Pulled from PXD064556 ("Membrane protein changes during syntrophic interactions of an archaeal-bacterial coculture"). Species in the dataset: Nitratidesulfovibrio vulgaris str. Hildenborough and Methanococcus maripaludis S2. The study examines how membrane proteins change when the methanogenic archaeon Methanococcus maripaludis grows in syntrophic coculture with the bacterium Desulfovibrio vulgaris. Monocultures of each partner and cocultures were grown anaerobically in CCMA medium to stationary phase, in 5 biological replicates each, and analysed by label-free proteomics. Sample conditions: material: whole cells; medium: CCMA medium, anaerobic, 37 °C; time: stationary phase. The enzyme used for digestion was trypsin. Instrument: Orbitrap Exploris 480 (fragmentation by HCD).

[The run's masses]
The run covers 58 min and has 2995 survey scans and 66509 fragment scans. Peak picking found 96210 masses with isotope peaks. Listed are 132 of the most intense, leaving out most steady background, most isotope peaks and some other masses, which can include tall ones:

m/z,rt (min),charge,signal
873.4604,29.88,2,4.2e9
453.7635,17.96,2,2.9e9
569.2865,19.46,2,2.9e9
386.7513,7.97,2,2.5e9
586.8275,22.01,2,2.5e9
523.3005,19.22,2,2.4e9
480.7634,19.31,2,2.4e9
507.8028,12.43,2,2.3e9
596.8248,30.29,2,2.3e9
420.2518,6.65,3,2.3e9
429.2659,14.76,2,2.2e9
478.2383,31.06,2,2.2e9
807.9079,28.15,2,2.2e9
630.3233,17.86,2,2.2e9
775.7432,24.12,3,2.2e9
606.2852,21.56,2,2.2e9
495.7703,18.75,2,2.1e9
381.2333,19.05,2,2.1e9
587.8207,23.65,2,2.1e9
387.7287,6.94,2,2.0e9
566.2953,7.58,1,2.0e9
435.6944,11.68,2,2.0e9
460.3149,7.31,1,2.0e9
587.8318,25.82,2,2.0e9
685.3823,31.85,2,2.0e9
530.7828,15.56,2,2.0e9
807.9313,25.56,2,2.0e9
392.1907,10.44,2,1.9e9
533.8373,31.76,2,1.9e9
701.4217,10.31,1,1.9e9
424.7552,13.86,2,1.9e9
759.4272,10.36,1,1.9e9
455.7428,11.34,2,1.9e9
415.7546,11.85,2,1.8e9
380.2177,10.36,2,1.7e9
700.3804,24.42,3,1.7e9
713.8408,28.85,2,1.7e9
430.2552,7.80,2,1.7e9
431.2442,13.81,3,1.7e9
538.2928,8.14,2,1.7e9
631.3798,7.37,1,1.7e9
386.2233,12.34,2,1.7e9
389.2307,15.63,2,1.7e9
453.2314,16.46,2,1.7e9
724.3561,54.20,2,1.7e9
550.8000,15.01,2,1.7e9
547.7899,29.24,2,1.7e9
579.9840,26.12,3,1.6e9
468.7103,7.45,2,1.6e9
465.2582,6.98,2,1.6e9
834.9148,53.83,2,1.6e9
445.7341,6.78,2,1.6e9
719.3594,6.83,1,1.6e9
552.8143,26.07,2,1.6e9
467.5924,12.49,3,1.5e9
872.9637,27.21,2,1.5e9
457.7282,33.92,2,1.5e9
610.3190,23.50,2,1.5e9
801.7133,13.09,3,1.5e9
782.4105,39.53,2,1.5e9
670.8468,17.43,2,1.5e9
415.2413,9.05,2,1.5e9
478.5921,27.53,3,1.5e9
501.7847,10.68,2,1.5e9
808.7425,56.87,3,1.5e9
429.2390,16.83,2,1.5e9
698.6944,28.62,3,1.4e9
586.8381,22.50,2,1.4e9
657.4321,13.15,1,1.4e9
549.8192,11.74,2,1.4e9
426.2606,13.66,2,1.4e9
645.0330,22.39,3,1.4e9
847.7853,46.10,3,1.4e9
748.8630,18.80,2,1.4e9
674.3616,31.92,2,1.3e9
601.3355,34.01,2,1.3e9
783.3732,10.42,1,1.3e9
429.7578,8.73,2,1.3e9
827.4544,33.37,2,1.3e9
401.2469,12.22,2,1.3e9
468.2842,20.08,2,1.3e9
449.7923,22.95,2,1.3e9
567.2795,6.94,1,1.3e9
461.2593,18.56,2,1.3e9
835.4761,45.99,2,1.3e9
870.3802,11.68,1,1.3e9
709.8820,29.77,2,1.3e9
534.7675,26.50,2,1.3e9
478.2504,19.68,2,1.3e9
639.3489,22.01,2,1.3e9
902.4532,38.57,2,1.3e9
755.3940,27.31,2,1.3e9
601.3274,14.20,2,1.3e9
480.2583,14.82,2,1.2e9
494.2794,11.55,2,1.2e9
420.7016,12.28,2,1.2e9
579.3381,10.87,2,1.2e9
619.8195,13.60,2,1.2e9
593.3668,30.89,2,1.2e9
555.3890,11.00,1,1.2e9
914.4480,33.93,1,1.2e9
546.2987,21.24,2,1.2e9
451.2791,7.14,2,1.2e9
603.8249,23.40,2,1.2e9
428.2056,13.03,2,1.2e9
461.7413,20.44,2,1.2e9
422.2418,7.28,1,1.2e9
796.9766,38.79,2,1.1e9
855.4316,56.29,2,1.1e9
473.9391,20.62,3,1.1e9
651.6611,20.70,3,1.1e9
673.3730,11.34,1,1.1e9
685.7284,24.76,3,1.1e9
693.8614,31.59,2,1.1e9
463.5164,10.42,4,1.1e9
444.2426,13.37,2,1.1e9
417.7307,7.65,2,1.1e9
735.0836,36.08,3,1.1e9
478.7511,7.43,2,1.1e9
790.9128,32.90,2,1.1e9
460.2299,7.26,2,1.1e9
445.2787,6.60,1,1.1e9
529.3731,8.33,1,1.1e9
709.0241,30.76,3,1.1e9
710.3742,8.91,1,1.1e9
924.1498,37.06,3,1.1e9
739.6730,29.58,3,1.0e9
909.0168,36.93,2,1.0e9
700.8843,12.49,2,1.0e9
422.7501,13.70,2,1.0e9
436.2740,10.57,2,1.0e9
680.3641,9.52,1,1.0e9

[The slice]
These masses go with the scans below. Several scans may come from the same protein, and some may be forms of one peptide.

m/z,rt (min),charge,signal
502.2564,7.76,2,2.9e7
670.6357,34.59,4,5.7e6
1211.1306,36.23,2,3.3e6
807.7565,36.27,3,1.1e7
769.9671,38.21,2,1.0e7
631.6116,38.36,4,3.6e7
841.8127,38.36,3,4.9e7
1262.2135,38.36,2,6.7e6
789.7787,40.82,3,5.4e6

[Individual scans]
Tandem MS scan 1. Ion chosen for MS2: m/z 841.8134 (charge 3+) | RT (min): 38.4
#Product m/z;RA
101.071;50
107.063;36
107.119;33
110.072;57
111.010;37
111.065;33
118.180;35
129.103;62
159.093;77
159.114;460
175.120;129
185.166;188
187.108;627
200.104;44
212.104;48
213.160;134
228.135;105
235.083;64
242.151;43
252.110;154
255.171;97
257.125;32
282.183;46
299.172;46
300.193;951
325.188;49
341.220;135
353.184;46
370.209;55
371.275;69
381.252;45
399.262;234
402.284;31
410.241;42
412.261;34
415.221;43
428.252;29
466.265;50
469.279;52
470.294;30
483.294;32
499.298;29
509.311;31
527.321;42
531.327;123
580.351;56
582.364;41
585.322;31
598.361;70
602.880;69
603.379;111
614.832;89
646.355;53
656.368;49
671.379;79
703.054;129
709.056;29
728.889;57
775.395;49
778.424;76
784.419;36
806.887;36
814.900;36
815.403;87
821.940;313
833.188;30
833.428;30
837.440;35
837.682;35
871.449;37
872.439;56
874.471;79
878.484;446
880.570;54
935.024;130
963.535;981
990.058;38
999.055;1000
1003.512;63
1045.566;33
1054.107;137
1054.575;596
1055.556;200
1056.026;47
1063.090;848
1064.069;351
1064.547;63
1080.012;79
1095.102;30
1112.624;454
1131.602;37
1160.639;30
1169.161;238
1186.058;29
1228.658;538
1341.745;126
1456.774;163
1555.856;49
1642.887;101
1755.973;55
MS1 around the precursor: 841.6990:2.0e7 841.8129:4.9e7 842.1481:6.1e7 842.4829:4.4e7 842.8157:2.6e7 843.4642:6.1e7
Peptide matches: {"SVLVQAGILSVDLPKEVEDEVKR": 0.99}
Protein: Phosphoenolpyruvate synthase (DVU_1833, Q72B07, Nitratidesulfovibrio vulgaris)
Fragment annotation: [(175.120, "y1"), (402.284, "y3"), (531.327, "y4"), (646.355, "y5"), (775.395, "y6"), (874.471, "y7"), (1003.512, "y8"), (1131.602, "y9"), (1228.658, "y10"), (614.832, "y10^2"), (1341.745, "y11"), (671.379, "y11^2"), (1456.774, "y12"), (728.889, "y12^2"), (778.424, "y13^2"), (1642.887, "y14"), (821.940, "y14^2"), (1755.973, "y15"), (878.484, "y15^2"), (935.024, "y16^2"), (963.535, "y17^2"), (999.055, "y18^2"), (1063.090, "y19^2"), (1112.624, "y20^2"), (1169.161, "y21^2"), (187.108, "b2"), (300.193, "b3"), (399.262, "b4"), (527.321, "b5"), (598.361, "b6"), (990.058, "y18-H2O^2"), (1054.575, "y19-NH3^2"), (1160.639, "y21-NH3^2"), (282.183, "b3-H2O"), (381.252, "b4-H2O"), (509.311, "b5-H2O"), (580.351, "b6-H2O"), (159.114, "a2"), (185.166, "internal VL-CO"), (200.104, "internal QA"), (213.160, "internal VL"), (228.135, "internal VQ"), (242.151, "internal AGI"), (257.125, "internal QAG"), (299.172, "internal VQA"), (341.220, "internal LVQ"), (370.209, "internal QAGI"), (412.261, "internal LVQA"), (415.221, "internal LSVD"), (101.071, "imm(Q)")]

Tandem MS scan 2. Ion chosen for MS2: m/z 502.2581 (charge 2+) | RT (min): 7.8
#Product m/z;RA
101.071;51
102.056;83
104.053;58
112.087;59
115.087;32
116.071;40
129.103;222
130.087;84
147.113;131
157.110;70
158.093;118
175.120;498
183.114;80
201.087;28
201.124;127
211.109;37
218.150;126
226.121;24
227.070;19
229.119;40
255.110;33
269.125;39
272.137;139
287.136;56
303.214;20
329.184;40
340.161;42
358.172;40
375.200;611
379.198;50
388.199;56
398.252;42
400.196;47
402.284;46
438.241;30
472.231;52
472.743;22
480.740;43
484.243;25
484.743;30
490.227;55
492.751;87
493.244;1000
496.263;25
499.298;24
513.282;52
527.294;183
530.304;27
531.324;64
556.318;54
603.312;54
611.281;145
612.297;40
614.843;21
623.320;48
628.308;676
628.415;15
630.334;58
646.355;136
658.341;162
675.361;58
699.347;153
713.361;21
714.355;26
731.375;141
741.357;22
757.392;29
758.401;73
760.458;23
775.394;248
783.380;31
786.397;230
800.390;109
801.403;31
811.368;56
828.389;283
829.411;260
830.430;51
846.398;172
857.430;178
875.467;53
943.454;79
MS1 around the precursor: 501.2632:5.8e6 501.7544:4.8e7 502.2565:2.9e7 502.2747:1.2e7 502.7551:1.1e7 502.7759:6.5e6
Relative to scan 1, the neutral mass is about 1519.92 Da lighter. The peaks in common include scan 1's y1, y3, y4, y5 and y6.
Peptide matches: {"EVEDEVKR": 0.95}
Protein: Phosphoenolpyruvate synthase (DVU_1833, Q72B07, Nitratidesulfovibrio vulgaris)
Fragment annotation: [(175.120, "y1"), (303.214, "y2"), (402.284, "y3"), (531.324, "y4"), (646.355, "y5"), (775.394, "y6"), (388.199, "y6^2"), (229.119, "b2"), (157.110, "y1-H2O"), (158.093, "y1-NH3"), (757.392, "y6-H2O"), (379.198, "y6-H2O^2"), (857.430, "y7-NH3"), (211.109, "b2-H2O"), (102.056, "a1"), (201.124, "a2"), (493.244, "prec-H2O^2"), (112.087, "imm(R-NH3)")]
Probable co-eluting peptide: RDQLDAER, charge 2, m/z 501.75; its peaks: b2 272.137, y3 375.200, b3 400.196, y4 490.227, b4 513.282, y5 603.312, b5 628.308, b6 699.347, b7 828.389, y7 846.398

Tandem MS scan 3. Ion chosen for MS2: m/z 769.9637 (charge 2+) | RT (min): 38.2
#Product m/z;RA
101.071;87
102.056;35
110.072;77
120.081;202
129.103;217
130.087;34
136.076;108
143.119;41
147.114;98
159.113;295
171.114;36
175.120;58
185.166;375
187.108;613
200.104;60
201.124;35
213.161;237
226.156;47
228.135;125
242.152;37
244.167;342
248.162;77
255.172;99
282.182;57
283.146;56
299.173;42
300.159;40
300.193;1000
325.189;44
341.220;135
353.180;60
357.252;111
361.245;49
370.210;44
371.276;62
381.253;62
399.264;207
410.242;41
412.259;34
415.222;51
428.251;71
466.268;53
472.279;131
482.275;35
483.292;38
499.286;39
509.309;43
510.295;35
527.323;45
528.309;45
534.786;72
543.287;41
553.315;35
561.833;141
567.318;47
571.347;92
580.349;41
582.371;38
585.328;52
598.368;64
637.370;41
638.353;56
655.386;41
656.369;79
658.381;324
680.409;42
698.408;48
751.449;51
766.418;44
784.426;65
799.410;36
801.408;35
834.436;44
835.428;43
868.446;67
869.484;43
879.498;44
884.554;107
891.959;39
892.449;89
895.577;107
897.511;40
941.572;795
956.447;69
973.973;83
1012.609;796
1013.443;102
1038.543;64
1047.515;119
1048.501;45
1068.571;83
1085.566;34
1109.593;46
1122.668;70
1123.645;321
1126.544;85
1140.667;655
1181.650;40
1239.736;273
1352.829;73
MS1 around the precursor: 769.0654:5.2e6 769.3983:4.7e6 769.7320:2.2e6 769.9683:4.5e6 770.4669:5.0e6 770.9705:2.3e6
Compared with scan 1, this peptide measures about 984.51 Da lighter. The peaks in common include that scan's b2, b3, b4 and b5. Moved by the same mass: scan 1's y12 to 472.279 (y4 here), y14 to 658.381 (y6 here).
Peptide matches: {"SVLVQAGILSVDLPK": 0.99}
Protein: Phosphoenolpyruvate synthase (DVU_1833, Q72B07, Nitratidesulfovibrio vulgaris)
Fragment annotation: [(147.114, "y1"), (244.167, "y2"), (357.252, "y3"), (472.279, "y4"), (571.347, "y5"), (658.381, "y6"), (884.554, "y8"), (941.572, "y9"), (1012.609, "y10"), (1140.667, "y11"), (1239.736, "y12"), (1352.829, "y13"), (187.108, "b2"), (300.193, "b3"), (399.264, "b4"), (527.323, "b5"), (655.386, "b7"), (129.103, "y1-H2O"), (130.087, "y1-NH3"), (226.156, "y2-H2O"), (1122.668, "y11-H2O"), (1123.645, "y11-NH3"), (561.833, "y11-H2O^2"), (282.182, "b3-H2O"), (381.253, "b4-H2O"), (509.309, "b5-H2O"), (510.295, "b5-NH3"), (580.349, "b6-H2O"), (637.370, "b7-H2O"), (638.353, "b7-NH3"), (159.113, "a2"), (143.119, "internal GI-CO"), (171.114, "internal GI"), (185.166, "internal VL-CO"), (200.104, "internal QA"), (201.124, "internal LS"), (213.161, "internal VL"), (228.135, "internal VQ"), (242.152, "internal AGI"), (299.173, "internal VQA"), (341.220, "internal LVQ"), (370.210, "internal QAGI"), (412.259, "internal LVQA"), (415.222, "internal LSVD"), (101.071, "imm(Q)")]

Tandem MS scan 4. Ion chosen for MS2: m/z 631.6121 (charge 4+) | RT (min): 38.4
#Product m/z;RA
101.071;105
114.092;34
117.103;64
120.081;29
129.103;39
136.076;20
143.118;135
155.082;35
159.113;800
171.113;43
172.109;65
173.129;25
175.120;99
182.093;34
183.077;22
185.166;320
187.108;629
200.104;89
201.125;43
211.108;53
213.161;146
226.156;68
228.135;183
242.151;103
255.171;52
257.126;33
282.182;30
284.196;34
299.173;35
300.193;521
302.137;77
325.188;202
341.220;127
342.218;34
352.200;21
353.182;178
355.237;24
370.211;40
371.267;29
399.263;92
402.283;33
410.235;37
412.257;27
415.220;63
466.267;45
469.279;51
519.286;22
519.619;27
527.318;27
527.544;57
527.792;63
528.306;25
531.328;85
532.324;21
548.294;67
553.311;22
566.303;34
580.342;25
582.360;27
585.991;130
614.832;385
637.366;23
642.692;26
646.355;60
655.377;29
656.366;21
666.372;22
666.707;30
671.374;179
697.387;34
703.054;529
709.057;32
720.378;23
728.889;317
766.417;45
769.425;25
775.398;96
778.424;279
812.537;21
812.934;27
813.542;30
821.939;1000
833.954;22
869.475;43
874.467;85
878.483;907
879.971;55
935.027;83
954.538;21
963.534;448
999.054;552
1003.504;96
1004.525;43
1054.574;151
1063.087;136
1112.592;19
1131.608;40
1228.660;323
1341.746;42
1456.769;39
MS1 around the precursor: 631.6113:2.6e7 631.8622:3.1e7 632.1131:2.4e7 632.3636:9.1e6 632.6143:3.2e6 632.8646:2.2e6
The same neutral mass as scan 1, in a different charge state and at about the same time. Shared peaks include scan 1's y12^2, y13^2, y14^2, y15^2, y16^2, y17^2, y18^2 and y19^2.
Peptide matches: {"SVLVQAGILSVDLPKEVEDEVKR": 0.99}
Protein: Phosphoenolpyruvate synthase (DVU_1833, Q72B07, Nitratidesulfovibrio vulgaris)
Fragment annotation: [(175.120, "y1"), (402.283, "y3"), (531.328, "y4"), (646.355, "y5"), (775.398, "y6"), (874.467, "y7"), (1003.504, "y8"), (1131.608, "y9"), (566.303, "y9^2"), (1228.660, "y10"), (614.832, "y10^2"), (1341.746, "y11"), (671.374, "y11^2"), (1456.769, "y12"), (728.889, "y12^2"), (778.424, "y13^2"), (519.286, "y13^3"), (821.939, "y14^2"), (548.294, "y14^3"), (878.483, "y15^2"), (585.991, "y15^3"), (935.027, "y16^2"), (963.534, "y17^2"), (642.692, "y17^3"), (999.054, "y18^2"), (666.372, "y18^3"), (1063.087, "y19^2"), (709.057, "y19^3"), (187.108, "b2"), (300.193, "b3"), (399.263, "b4"), (527.318, "b5"), (655.377, "b7"), (720.378, "y12-NH3^2"), (769.425, "y13-H2O^2"), (812.934, "y14-H2O^2"), (869.475, "y15-H2O^2"), (954.538, "y17-H2O^2"), (1054.574, "y19-NH3^2"), (282.182, "b3-H2O"), (580.342, "b6-H2O"), (637.366, "b7-H2O"), (159.113, "a2"), (371.267, "a4"), (143.118, "internal GI-CO"), (171.113, "internal GI"), (172.109, "internal QA-CO"), (173.129, "internal LS-CO"), (185.166, "internal VL-CO"), (200.104, "internal QA"), (201.125, "internal LS"), (213.161, "internal VL"), (226.156, "internal PK"), (228.135, "internal VQ"), (242.151, "internal AGI"), (257.126, "internal QAG"), (284.196, "internal GIL"), (299.173, "internal VQA"), (302.137, "internal SVD"), (341.220, "internal LVQ"), (355.237, "internal AGIL"), (370.211, "internal QAGI"), (412.257, "internal LVQA"), (415.220, "internal LSVD"), (101.071, "imm(Q)"), (519.619, "y13^3 isotope"), (666.707, "y18^3 isotope")]

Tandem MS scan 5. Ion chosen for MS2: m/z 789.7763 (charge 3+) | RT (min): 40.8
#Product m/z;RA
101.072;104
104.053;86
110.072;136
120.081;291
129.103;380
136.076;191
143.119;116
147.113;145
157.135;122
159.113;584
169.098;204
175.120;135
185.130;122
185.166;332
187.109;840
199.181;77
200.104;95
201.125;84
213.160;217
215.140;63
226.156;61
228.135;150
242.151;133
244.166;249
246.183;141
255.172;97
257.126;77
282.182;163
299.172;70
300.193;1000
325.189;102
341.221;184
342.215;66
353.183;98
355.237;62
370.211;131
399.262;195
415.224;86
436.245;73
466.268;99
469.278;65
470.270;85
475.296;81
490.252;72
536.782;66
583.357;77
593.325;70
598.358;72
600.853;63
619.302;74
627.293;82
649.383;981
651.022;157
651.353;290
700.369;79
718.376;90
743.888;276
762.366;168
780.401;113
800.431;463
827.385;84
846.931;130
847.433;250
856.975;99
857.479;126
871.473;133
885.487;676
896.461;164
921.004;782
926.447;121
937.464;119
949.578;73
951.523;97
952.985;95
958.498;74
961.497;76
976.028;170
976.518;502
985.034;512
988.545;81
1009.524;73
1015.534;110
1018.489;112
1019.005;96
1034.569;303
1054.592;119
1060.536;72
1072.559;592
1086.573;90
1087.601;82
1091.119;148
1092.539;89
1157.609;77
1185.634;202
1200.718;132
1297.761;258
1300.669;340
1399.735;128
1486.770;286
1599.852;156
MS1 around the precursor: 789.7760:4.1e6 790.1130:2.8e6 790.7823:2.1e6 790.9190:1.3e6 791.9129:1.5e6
Relative to scan 1, this peptide measures about 156.11 Da lighter. Shared peaks include that scan's b2, b3, b4 and b6. Shifted by that mass, divided by the ion's charge: scan 1's y5 to 490.252 (y4 here), y10 to 1072.559 (y9 here), y10^2 to 536.782 (y9^2 here), y11 to 1185.634 (y10 here), y11^2 to 593.325 (y10^2 here).
Peptide matches: {"SVLVQAGILSVDLPKEVEDEVK": 0.99}
Protein: Phosphoenolpyruvate synthase (DVU_1833, Q72B07, Nitratidesulfovibrio vulgaris)
Fragment annotation: [(147.113, "y1"), (246.183, "y2"), (490.252, "y4"), (619.302, "y5"), (1072.559, "y9"), (536.782, "y9^2"), (1185.634, "y10"), (593.325, "y10^2"), (1300.669, "y11"), (1399.735, "y12"), (700.369, "y12^2"), (1486.770, "y13"), (743.888, "y13^2"), (1599.852, "y14"), (800.431, "y14^2"), (856.975, "y15^2"), (885.487, "y16^2"), (921.004, "y17^2"), (985.034, "y18^2"), (1034.569, "y19^2"), (1091.119, "y20^2"), (187.109, "b2"), (300.193, "b3"), (399.262, "b4"), (598.358, "b6"), (129.103, "y1-H2O"), (976.028, "y18-H2O^2"), (976.518, "y18-NH3^2"), (169.098, "b2-H2O"), (282.182, "b3-H2O"), (988.545, "b19-NH3^2"), (159.113, "a2"), (185.166, "internal VL-CO"), (200.104, "internal QA"), (201.125, "internal LS"), (213.160, "internal VL"), (226.156, "internal PK"), (228.135, "internal VQ"), (242.151, "internal AGI"), (257.126, "internal QAG"), (299.172, "internal VQA"), (341.221, "internal LVQ"), (355.237, "internal AGIL"), (370.211, "internal QAGI"), (415.224, "internal LSVD"), (101.072, "imm(Q)"), (857.479, "y15^2 isotope")]
Probable co-eluting peptide: AKQAAIPVVAFIAAGSPPM[Oxidation]ILER, charge 3, m/z 789.45; its peaks: y1 175.120, b6 583.357, y7 871.473, y9 1015.534, y10 1086.573, y11 1157.609

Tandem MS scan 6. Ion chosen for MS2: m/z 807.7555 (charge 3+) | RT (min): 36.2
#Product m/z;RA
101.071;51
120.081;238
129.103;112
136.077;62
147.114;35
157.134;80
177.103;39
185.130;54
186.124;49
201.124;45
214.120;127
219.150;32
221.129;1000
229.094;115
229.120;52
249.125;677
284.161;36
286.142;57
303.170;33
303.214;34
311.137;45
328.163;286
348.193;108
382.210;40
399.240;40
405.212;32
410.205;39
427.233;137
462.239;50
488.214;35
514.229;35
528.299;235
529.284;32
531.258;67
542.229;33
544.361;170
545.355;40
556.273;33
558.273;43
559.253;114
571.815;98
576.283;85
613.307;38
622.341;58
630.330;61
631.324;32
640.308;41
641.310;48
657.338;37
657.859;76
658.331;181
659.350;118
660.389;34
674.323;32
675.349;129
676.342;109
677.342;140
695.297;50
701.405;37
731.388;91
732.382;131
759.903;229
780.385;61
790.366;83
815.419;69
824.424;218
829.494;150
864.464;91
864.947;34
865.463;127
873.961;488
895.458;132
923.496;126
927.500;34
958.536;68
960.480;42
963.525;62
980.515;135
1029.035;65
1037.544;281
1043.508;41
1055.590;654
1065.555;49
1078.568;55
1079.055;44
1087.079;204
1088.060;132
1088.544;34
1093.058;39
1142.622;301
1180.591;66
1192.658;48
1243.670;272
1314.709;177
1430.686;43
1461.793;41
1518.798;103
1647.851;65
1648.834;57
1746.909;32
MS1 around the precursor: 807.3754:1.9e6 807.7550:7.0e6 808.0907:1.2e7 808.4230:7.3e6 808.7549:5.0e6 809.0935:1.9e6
Peptide matches: {"TFVNNVVEGFATSPEGIDQLRK": 0.99}
Protein: Phosphoenolpyruvate synthase (DVU_1833, Q72B07, Nitratidesulfovibrio vulgaris)
Fragment annotation: [(147.114, "y1"), (303.214, "y2"), (544.361, "y4"), (829.494, "y7"), (958.536, "y8"), (1055.590, "y9"), (528.299, "y9^2"), (1142.622, "y10"), (571.815, "y10^2"), (1243.670, "y11"), (622.341, "y11^2"), (1314.709, "y12"), (657.859, "y12^2"), (731.388, "y13^2"), (1518.798, "y14"), (759.903, "y14^2"), (1647.851, "y15"), (824.424, "y15^2"), (1746.909, "y16"), (873.961, "y16^2"), (923.496, "y17^2"), (980.515, "y18^2"), (1037.544, "y19^2"), (1087.079, "y20^2"), (249.125, "b2"), (348.193, "b3"), (462.239, "b4"), (576.283, "b5"), (675.349, "b6"), (960.480, "b9"), (129.103, "y1-H2O"), (815.419, "y15-H2O^2"), (864.947, "y16-H2O^2"), (1078.568, "y20-NH3^2"), (558.273, "b5-H2O"), (559.253, "b5-NH3"), (657.338, "b6-H2O"), (221.129, "a2"), (186.124, "internal VN-CO"), (201.124, "internal VE-CO"), (214.120, "internal VN"), (229.094, "internal NN"), (229.120, "internal VE"), (286.142, "internal VEG"), (328.163, "internal VNN"), (427.233, "internal VNNV"), (101.071, "imm(Q)"), (120.081, "imm(F)")]

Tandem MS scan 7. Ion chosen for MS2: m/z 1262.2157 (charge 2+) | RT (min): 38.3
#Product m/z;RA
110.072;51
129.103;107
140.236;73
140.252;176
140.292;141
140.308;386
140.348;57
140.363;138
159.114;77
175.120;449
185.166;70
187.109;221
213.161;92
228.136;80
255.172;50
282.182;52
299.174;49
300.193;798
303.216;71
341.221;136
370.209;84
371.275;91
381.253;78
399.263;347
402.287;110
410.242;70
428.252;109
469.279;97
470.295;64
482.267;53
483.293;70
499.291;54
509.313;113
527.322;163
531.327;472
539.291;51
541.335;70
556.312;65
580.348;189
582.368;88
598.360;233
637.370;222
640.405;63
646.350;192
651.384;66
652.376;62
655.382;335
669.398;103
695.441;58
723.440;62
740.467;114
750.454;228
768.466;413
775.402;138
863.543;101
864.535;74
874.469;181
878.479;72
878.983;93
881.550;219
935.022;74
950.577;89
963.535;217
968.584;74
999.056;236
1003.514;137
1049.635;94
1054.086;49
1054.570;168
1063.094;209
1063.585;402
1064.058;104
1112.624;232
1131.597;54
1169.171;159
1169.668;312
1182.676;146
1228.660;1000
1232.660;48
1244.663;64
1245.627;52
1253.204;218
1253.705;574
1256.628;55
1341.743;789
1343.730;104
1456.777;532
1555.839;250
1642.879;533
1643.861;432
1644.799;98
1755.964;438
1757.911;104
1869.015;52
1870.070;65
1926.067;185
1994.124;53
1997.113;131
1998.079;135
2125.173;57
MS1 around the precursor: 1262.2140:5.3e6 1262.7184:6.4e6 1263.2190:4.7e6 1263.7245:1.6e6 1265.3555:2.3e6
Same neutral mass as scan 1, at another charge and at about the same time. The peaks in common include scan 1's y15, y15^2, y16^2, y17^2, y18^2, y19^2, y20^2 and y21^2.
Peptide matches: {"SVLVQAGILSVDLPKEVEDEVKR": 0.99}
Protein: Phosphoenolpyruvate synthase (DVU_1833, Q72B07, Nitratidesulfovibrio vulgaris)
Fragment annotation: [(175.120, "y1"), (303.216, "y2"), (402.287, "y3"), (531.327, "y4"), (646.350, "y5"), (775.402, "y6"), (874.469, "y7"), (1003.514, "y8"), (1131.597, "y9"), (1228.660, "y10"), (1341.743, "y11"), (1456.777, "y12"), (1555.839, "y13"), (1642.879, "y14"), (1755.964, "y15"), (878.479, "y15^2"), (935.022, "y16^2"), (1926.067, "y17"), (963.535, "y17^2"), (1997.113, "y18"), (999.056, "y18^2"), (2125.173, "y19"), (1063.094, "y19^2"), (1112.624, "y20^2"), (1169.171, "y21^2"), (187.109, "b2"), (300.193, "b3"), (399.263, "b4"), (527.322, "b5"), (598.360, "b6"), (655.382, "b7"), (768.466, "b8"), (881.550, "b9"), (968.584, "b10"), (1182.676, "b12"), (1054.086, "y19-H2O^2"), (1054.570, "y19-NH3^2"), (282.182, "b3-H2O"), (381.253, "b4-H2O"), (509.313, "b5-H2O"), (580.348, "b6-H2O"), (637.370, "b7-H2O"), (750.454, "b8-H2O"), (863.543, "b9-H2O"), (864.535, "b9-NH3"), (950.577, "b10-H2O"), (1049.635, "b11-H2O"), (159.114, "a2"), (740.467, "a8"), (1253.204, "prec-H2O^2"), (1253.705, "prec-NH3^2"), (185.166, "internal VL-CO"), (213.161, "internal VL"), (228.136, "internal VQ"), (299.174, "internal VQA"), (341.221, "internal LVQ"), (370.209, "internal QAGI"), (878.983, "y15^2 isotope"), (1169.668, "y21^2 isotope")]

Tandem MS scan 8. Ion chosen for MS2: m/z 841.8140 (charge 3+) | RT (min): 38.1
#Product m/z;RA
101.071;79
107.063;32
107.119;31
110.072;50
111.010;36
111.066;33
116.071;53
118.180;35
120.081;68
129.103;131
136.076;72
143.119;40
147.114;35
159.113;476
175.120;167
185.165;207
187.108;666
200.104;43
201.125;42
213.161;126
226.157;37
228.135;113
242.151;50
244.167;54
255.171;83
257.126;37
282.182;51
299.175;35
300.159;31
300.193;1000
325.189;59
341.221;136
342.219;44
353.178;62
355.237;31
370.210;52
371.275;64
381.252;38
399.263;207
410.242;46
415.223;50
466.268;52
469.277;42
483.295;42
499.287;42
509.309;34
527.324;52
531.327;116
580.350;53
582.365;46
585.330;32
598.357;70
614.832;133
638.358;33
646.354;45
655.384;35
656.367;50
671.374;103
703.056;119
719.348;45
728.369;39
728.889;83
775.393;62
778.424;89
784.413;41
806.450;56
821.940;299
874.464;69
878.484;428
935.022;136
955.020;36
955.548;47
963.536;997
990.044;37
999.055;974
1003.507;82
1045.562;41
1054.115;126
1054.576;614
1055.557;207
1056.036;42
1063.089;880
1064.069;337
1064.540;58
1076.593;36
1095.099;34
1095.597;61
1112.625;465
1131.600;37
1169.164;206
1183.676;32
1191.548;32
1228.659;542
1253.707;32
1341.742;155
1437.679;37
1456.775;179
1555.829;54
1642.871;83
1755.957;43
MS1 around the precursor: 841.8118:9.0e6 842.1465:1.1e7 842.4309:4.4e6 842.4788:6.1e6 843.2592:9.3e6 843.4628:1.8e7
Same neutral mass as scan 4, at another charge and at about the same time. The peaks in common include that scan's y12^2, y13^2, y14^2, y15^2, y16^2, y17^2, y18^2 and y19^2.
Peptide matches: {"SVLVQAGILSVDLPKEVEDEVKR": 0.99}
Protein: Phosphoenolpyruvate synthase (DVU_1833, Q72B07, Nitratidesulfovibrio vulgaris)
Fragment annotation: [(175.120, "y1"), (531.327, "y4"), (646.354, "y5"), (775.393, "y6"), (874.464, "y7"), (1003.507, "y8"), (1131.600, "y9"), (1228.659, "y10"), (614.832, "y10^2"), (1341.742, "y11"), (671.374, "y11^2"), (1456.775, "y12"), (728.889, "y12^2"), (1555.829, "y13"), (778.424, "y13^2"), (1642.871, "y14"), (821.940, "y14^2"), (1755.957, "y15"), (878.484, "y15^2"), (935.022, "y16^2"), (963.536, "y17^2"), (999.055, "y18^2"), (1063.089, "y19^2"), (1112.625, "y20^2"), (1169.164, "y21^2"), (187.108, "b2"), (300.193, "b3"), (399.263, "b4"), (527.324, "b5"), (598.357, "b6"), (655.384, "b7"), (955.020, "y17-NH3^2"), (990.044, "y18-H2O^2"), (1054.576, "y19-NH3^2"), (282.182, "b3-H2O"), (381.252, "b4-H2O"), (509.309, "b5-H2O"), (580.350, "b6-H2O"), (638.358, "b7-NH3"), (159.113, "a2"), (185.165, "internal VL-CO"), (200.104, "internal QA"), (201.125, "internal LS"), (213.161, "internal VL"), (226.157, "internal PK"), (228.135, "internal VQ"), (242.151, "internal AGI"), (257.126, "internal QAG"), (299.175, "internal VQA"), (341.221, "internal LVQ"), (355.237, "internal AGIL"), (370.210, "internal QAGI"), (415.223, "internal LSVD"), (101.071, "imm(Q)")]

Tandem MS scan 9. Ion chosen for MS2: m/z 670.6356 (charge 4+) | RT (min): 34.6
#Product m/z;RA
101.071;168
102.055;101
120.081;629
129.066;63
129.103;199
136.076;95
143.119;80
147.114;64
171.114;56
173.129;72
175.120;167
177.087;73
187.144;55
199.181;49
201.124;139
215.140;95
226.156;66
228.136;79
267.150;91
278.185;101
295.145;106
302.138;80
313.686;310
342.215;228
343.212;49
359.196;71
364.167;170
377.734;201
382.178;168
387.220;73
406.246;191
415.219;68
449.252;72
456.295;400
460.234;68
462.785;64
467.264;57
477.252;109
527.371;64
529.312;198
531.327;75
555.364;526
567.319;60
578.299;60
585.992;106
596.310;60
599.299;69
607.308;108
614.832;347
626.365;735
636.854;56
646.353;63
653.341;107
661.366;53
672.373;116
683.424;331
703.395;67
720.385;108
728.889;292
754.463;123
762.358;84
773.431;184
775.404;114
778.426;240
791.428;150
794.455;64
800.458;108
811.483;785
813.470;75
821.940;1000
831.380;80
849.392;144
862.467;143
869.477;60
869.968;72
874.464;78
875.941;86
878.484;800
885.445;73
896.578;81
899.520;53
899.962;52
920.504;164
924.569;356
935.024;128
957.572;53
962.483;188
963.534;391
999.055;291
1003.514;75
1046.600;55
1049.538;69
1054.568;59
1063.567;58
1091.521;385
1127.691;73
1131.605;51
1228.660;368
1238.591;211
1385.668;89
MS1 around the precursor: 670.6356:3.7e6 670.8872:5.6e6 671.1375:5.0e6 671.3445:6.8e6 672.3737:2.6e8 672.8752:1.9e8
Compared with scan 8, the neutral mass is about 156.09 Da heavier. The peaks in common include scan 8's y10^2, y12^2, y13^2, y14^2, y15^2, y16^2, y17^2 and y18^2. Shifted by that mass: that scan's b3 to 456.295 (b4 here), b4 to 555.364 (b5 here), b5 to 683.424 (b6 here), b6 to 754.463 (b7 here), b7 to 811.483 (b8 here).
Peptide matches: {"RSVLVQAGILSVDLPKEVEDEVKR": 0.99}
Protein: Phosphoenolpyruvate synthase (DVU_1833, Q72B07, Nitratidesulfovibrio vulgaris)
Fragment annotation: [(175.120, "y1"), (531.327, "y4"), (646.353, "y5"), (775.404, "y6"), (874.464, "y7"), (1003.514, "y8"), (1131.605, "y9"), (1228.660, "y10"), (614.832, "y10^2"), (728.889, "y12^2"), (778.426, "y13^2"), (821.940, "y14^2"), (878.484, "y15^2"), (585.992, "y15^3"), (935.024, "y16^2"), (963.534, "y17^2"), (999.055, "y18^2"), (343.212, "b3"), (456.295, "b4"), (555.364, "b5"), (278.185, "b5^2"), (683.424, "b6"), (342.215, "b6^2"), (754.463, "b7"), (377.734, "b7^2"), (811.483, "b8"), (406.246, "b8^2"), (924.569, "b9"), (462.785, "b9^2"), (869.477, "y15-H2O^2"), (869.968, "y15-NH3^2"), (1054.568, "y19-NH3^2"), (794.455, "b8-NH3"), (527.371, "a5"), (896.578, "a9"), (129.066, "internal AG"), (143.119, "internal GI-CO"), (171.114, "internal GI"), (173.129, "internal LS-CO"), (201.124, "internal LS"), (226.156, "internal PK"), (228.136, "internal VQ"), (302.138, "internal SVD"), (415.219, "internal LSVD"), (101.071, "imm(Q)"), (102.055, "imm(E)")]

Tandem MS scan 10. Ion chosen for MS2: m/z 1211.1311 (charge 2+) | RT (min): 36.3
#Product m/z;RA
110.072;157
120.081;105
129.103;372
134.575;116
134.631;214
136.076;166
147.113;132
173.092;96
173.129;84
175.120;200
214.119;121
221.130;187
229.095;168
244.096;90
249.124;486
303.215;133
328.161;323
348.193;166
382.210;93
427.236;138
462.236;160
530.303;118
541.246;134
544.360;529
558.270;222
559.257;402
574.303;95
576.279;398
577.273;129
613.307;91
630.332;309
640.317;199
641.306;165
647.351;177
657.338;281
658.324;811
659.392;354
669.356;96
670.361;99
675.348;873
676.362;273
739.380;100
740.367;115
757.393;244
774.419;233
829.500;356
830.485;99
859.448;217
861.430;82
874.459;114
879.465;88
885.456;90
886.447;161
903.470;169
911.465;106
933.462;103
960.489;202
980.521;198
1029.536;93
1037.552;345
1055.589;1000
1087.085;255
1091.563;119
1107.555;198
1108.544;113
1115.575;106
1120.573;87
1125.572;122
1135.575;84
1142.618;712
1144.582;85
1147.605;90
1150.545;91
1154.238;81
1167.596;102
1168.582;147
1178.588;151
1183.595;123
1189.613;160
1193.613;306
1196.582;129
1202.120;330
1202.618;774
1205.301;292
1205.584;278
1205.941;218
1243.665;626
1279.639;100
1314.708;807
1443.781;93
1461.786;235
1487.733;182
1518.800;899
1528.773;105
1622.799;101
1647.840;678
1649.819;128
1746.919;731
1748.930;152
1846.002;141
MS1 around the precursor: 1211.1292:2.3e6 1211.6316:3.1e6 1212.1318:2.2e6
The same neutral mass as scan 6, at another charge and at about the same time. Shared peaks include that scan's y11, y12, y14, y15, y16, y18^2, y19^2 and y20^2.
Peptide matches: {"TFVNNVVEGFATSPEGIDQLRK": 0.99}
Protein: Phosphoenolpyruvate synthase (DVU_1833, Q72B07, Nitratidesulfovibrio vulgaris)
Fragment annotation: [(147.113, "y1"), (303.215, "y2"), (544.360, "y4"), (659.392, "y5"), (829.500, "y7"), (1055.589, "y9"), (1142.618, "y10"), (1243.665, "y11"), (1314.708, "y12"), (1461.786, "y13"), (1518.800, "y14"), (1647.840, "y15"), (1746.919, "y16"), (1846.002, "y17"), (980.521, "y18^2"), (1037.552, "y19^2"), (1087.085, "y20^2"), (249.124, "b2"), (348.193, "b3"), (462.236, "b4"), (576.279, "b5"), (675.348, "b6"), (774.419, "b7"), (903.470, "b8"), (960.489, "b9"), (1107.555, "b10"), (1178.588, "b11"), (1279.639, "b12"), (1649.819, "b16"), (129.103, "y1-H2O"), (1443.781, "y13-H2O"), (558.270, "b5-H2O"), (559.257, "b5-NH3"), (657.338, "b6-H2O"), (658.324, "b6-NH3"), (757.393, "b7-NH3"), (885.456, "b8-H2O"), (886.447, "b8-NH3"), (221.130, "a2"), (647.351, "a6"), (1202.120, "prec-H2O^2"), (1202.618, "prec-NH3^2"), (173.092, "internal AT"), (214.119, "internal VN"), (229.095, "internal NN"), (244.096, "internal DQ"), (328.161, "internal VNN"), (120.081, "imm(F)")]

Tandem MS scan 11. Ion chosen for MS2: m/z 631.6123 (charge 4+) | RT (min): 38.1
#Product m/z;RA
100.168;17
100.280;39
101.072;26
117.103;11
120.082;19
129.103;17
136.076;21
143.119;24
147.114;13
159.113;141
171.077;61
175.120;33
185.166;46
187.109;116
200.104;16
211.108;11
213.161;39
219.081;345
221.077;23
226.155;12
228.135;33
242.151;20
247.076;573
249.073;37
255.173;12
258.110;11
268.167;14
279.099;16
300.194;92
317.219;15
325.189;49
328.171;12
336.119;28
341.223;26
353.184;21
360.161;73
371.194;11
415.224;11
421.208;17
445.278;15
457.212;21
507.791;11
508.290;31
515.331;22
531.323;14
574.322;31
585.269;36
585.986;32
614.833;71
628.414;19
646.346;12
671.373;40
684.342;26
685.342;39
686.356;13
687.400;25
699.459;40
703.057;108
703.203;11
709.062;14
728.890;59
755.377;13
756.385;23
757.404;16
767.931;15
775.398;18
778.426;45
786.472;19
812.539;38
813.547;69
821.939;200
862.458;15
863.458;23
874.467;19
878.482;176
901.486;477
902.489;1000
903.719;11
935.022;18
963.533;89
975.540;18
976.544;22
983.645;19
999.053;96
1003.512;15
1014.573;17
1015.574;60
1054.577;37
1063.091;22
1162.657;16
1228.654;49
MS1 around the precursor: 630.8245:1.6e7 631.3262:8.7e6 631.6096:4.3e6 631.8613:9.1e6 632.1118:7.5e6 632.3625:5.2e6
The same neutral mass as scan 8, at another charge and at about the same time. The peaks in common include that scan's y12^2, y13^2, y14^2, y15^2, y16^2, y17^2, y18^2 and y19^2.
Peptide matches: {"SVLVQAGILSVDLPKEVEDEVKR": 0.99}
Protein: Phosphoenolpyruvate synthase (DVU_1833, Q72B07, Nitratidesulfovibrio vulgaris)
Fragment annotation: [(175.120, "y1"), (531.323, "y4"), (775.398, "y6"), (874.467, "y7"), (1003.512, "y8"), (1228.654, "y10"), (614.833, "y10^2"), (671.373, "y11^2"), (728.890, "y12^2"), (778.426, "y13^2"), (821.939, "y14^2"), (878.482, "y15^2"), (585.986, "y15^3"), (935.022, "y16^2"), (963.533, "y17^2"), (999.053, "y18^2"), (1063.091, "y19^2"), (709.062, "y19^3"), (187.109, "b2"), (300.194, "b3"), (1054.577, "y19-NH3^2"), (159.113, "a2"), (242.151, "internal AGI"), (415.224, "internal LSVD"), (101.072, "imm(Q)")]
Probable co-eluting peptide: YDGIIALGAVIR, charge 2, m/z 630.87; its peaks: b2 279.099, b3 336.119, y5 515.331, y6 628.414, y7 699.459, y8 812.539

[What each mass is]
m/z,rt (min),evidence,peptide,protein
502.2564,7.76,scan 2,EVEDEVKR,Phosphoenolpyruvate synthase (Q72B07)
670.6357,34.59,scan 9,RSVLVQAGILSVDLPKEVEDEVKR,Phosphoenolpyruvate synthase (Q72B07)
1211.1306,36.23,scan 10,TFVNNVVEGFATSPEGIDQLRK,Phosphoenolpyruvate synthase (Q72B07)
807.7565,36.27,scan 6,TFVNNVVEGFATSPEGIDQLRK,Phosphoenolpyruvate synthase (Q72B07)
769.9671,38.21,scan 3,SVLVQAGILSVDLPK,Phosphoenolpyruvate synthase (Q72B07)
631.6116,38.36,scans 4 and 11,SVLVQAGILSVDLPKEVEDEVKR,Phosphoenolpyruvate synthase (Q72B07)
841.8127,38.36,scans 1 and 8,SVLVQAGILSVDLPKEVEDEVKR,Phosphoenolpyruvate synthase (Q72B07)
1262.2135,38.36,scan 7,SVLVQAGILSVDLPKEVEDEVKR,Phosphoenolpyruvate synthase (Q72B07)
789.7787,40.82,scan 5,SVLVQAGILSVDLPKEVEDEVK,Phosphoenolpyruvate synthase (Q72B07)

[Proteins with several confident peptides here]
- Scans 1, 2, 3, 4, 5, 6, 7, 8, 9, 10 and 11: 6 peptides of Phosphoenolpyruvate synthase (DVU_1833, Q72B07, Nitratidesulfovibrio vulgaris). These scans cover residues 140-185 of its 1191 residues.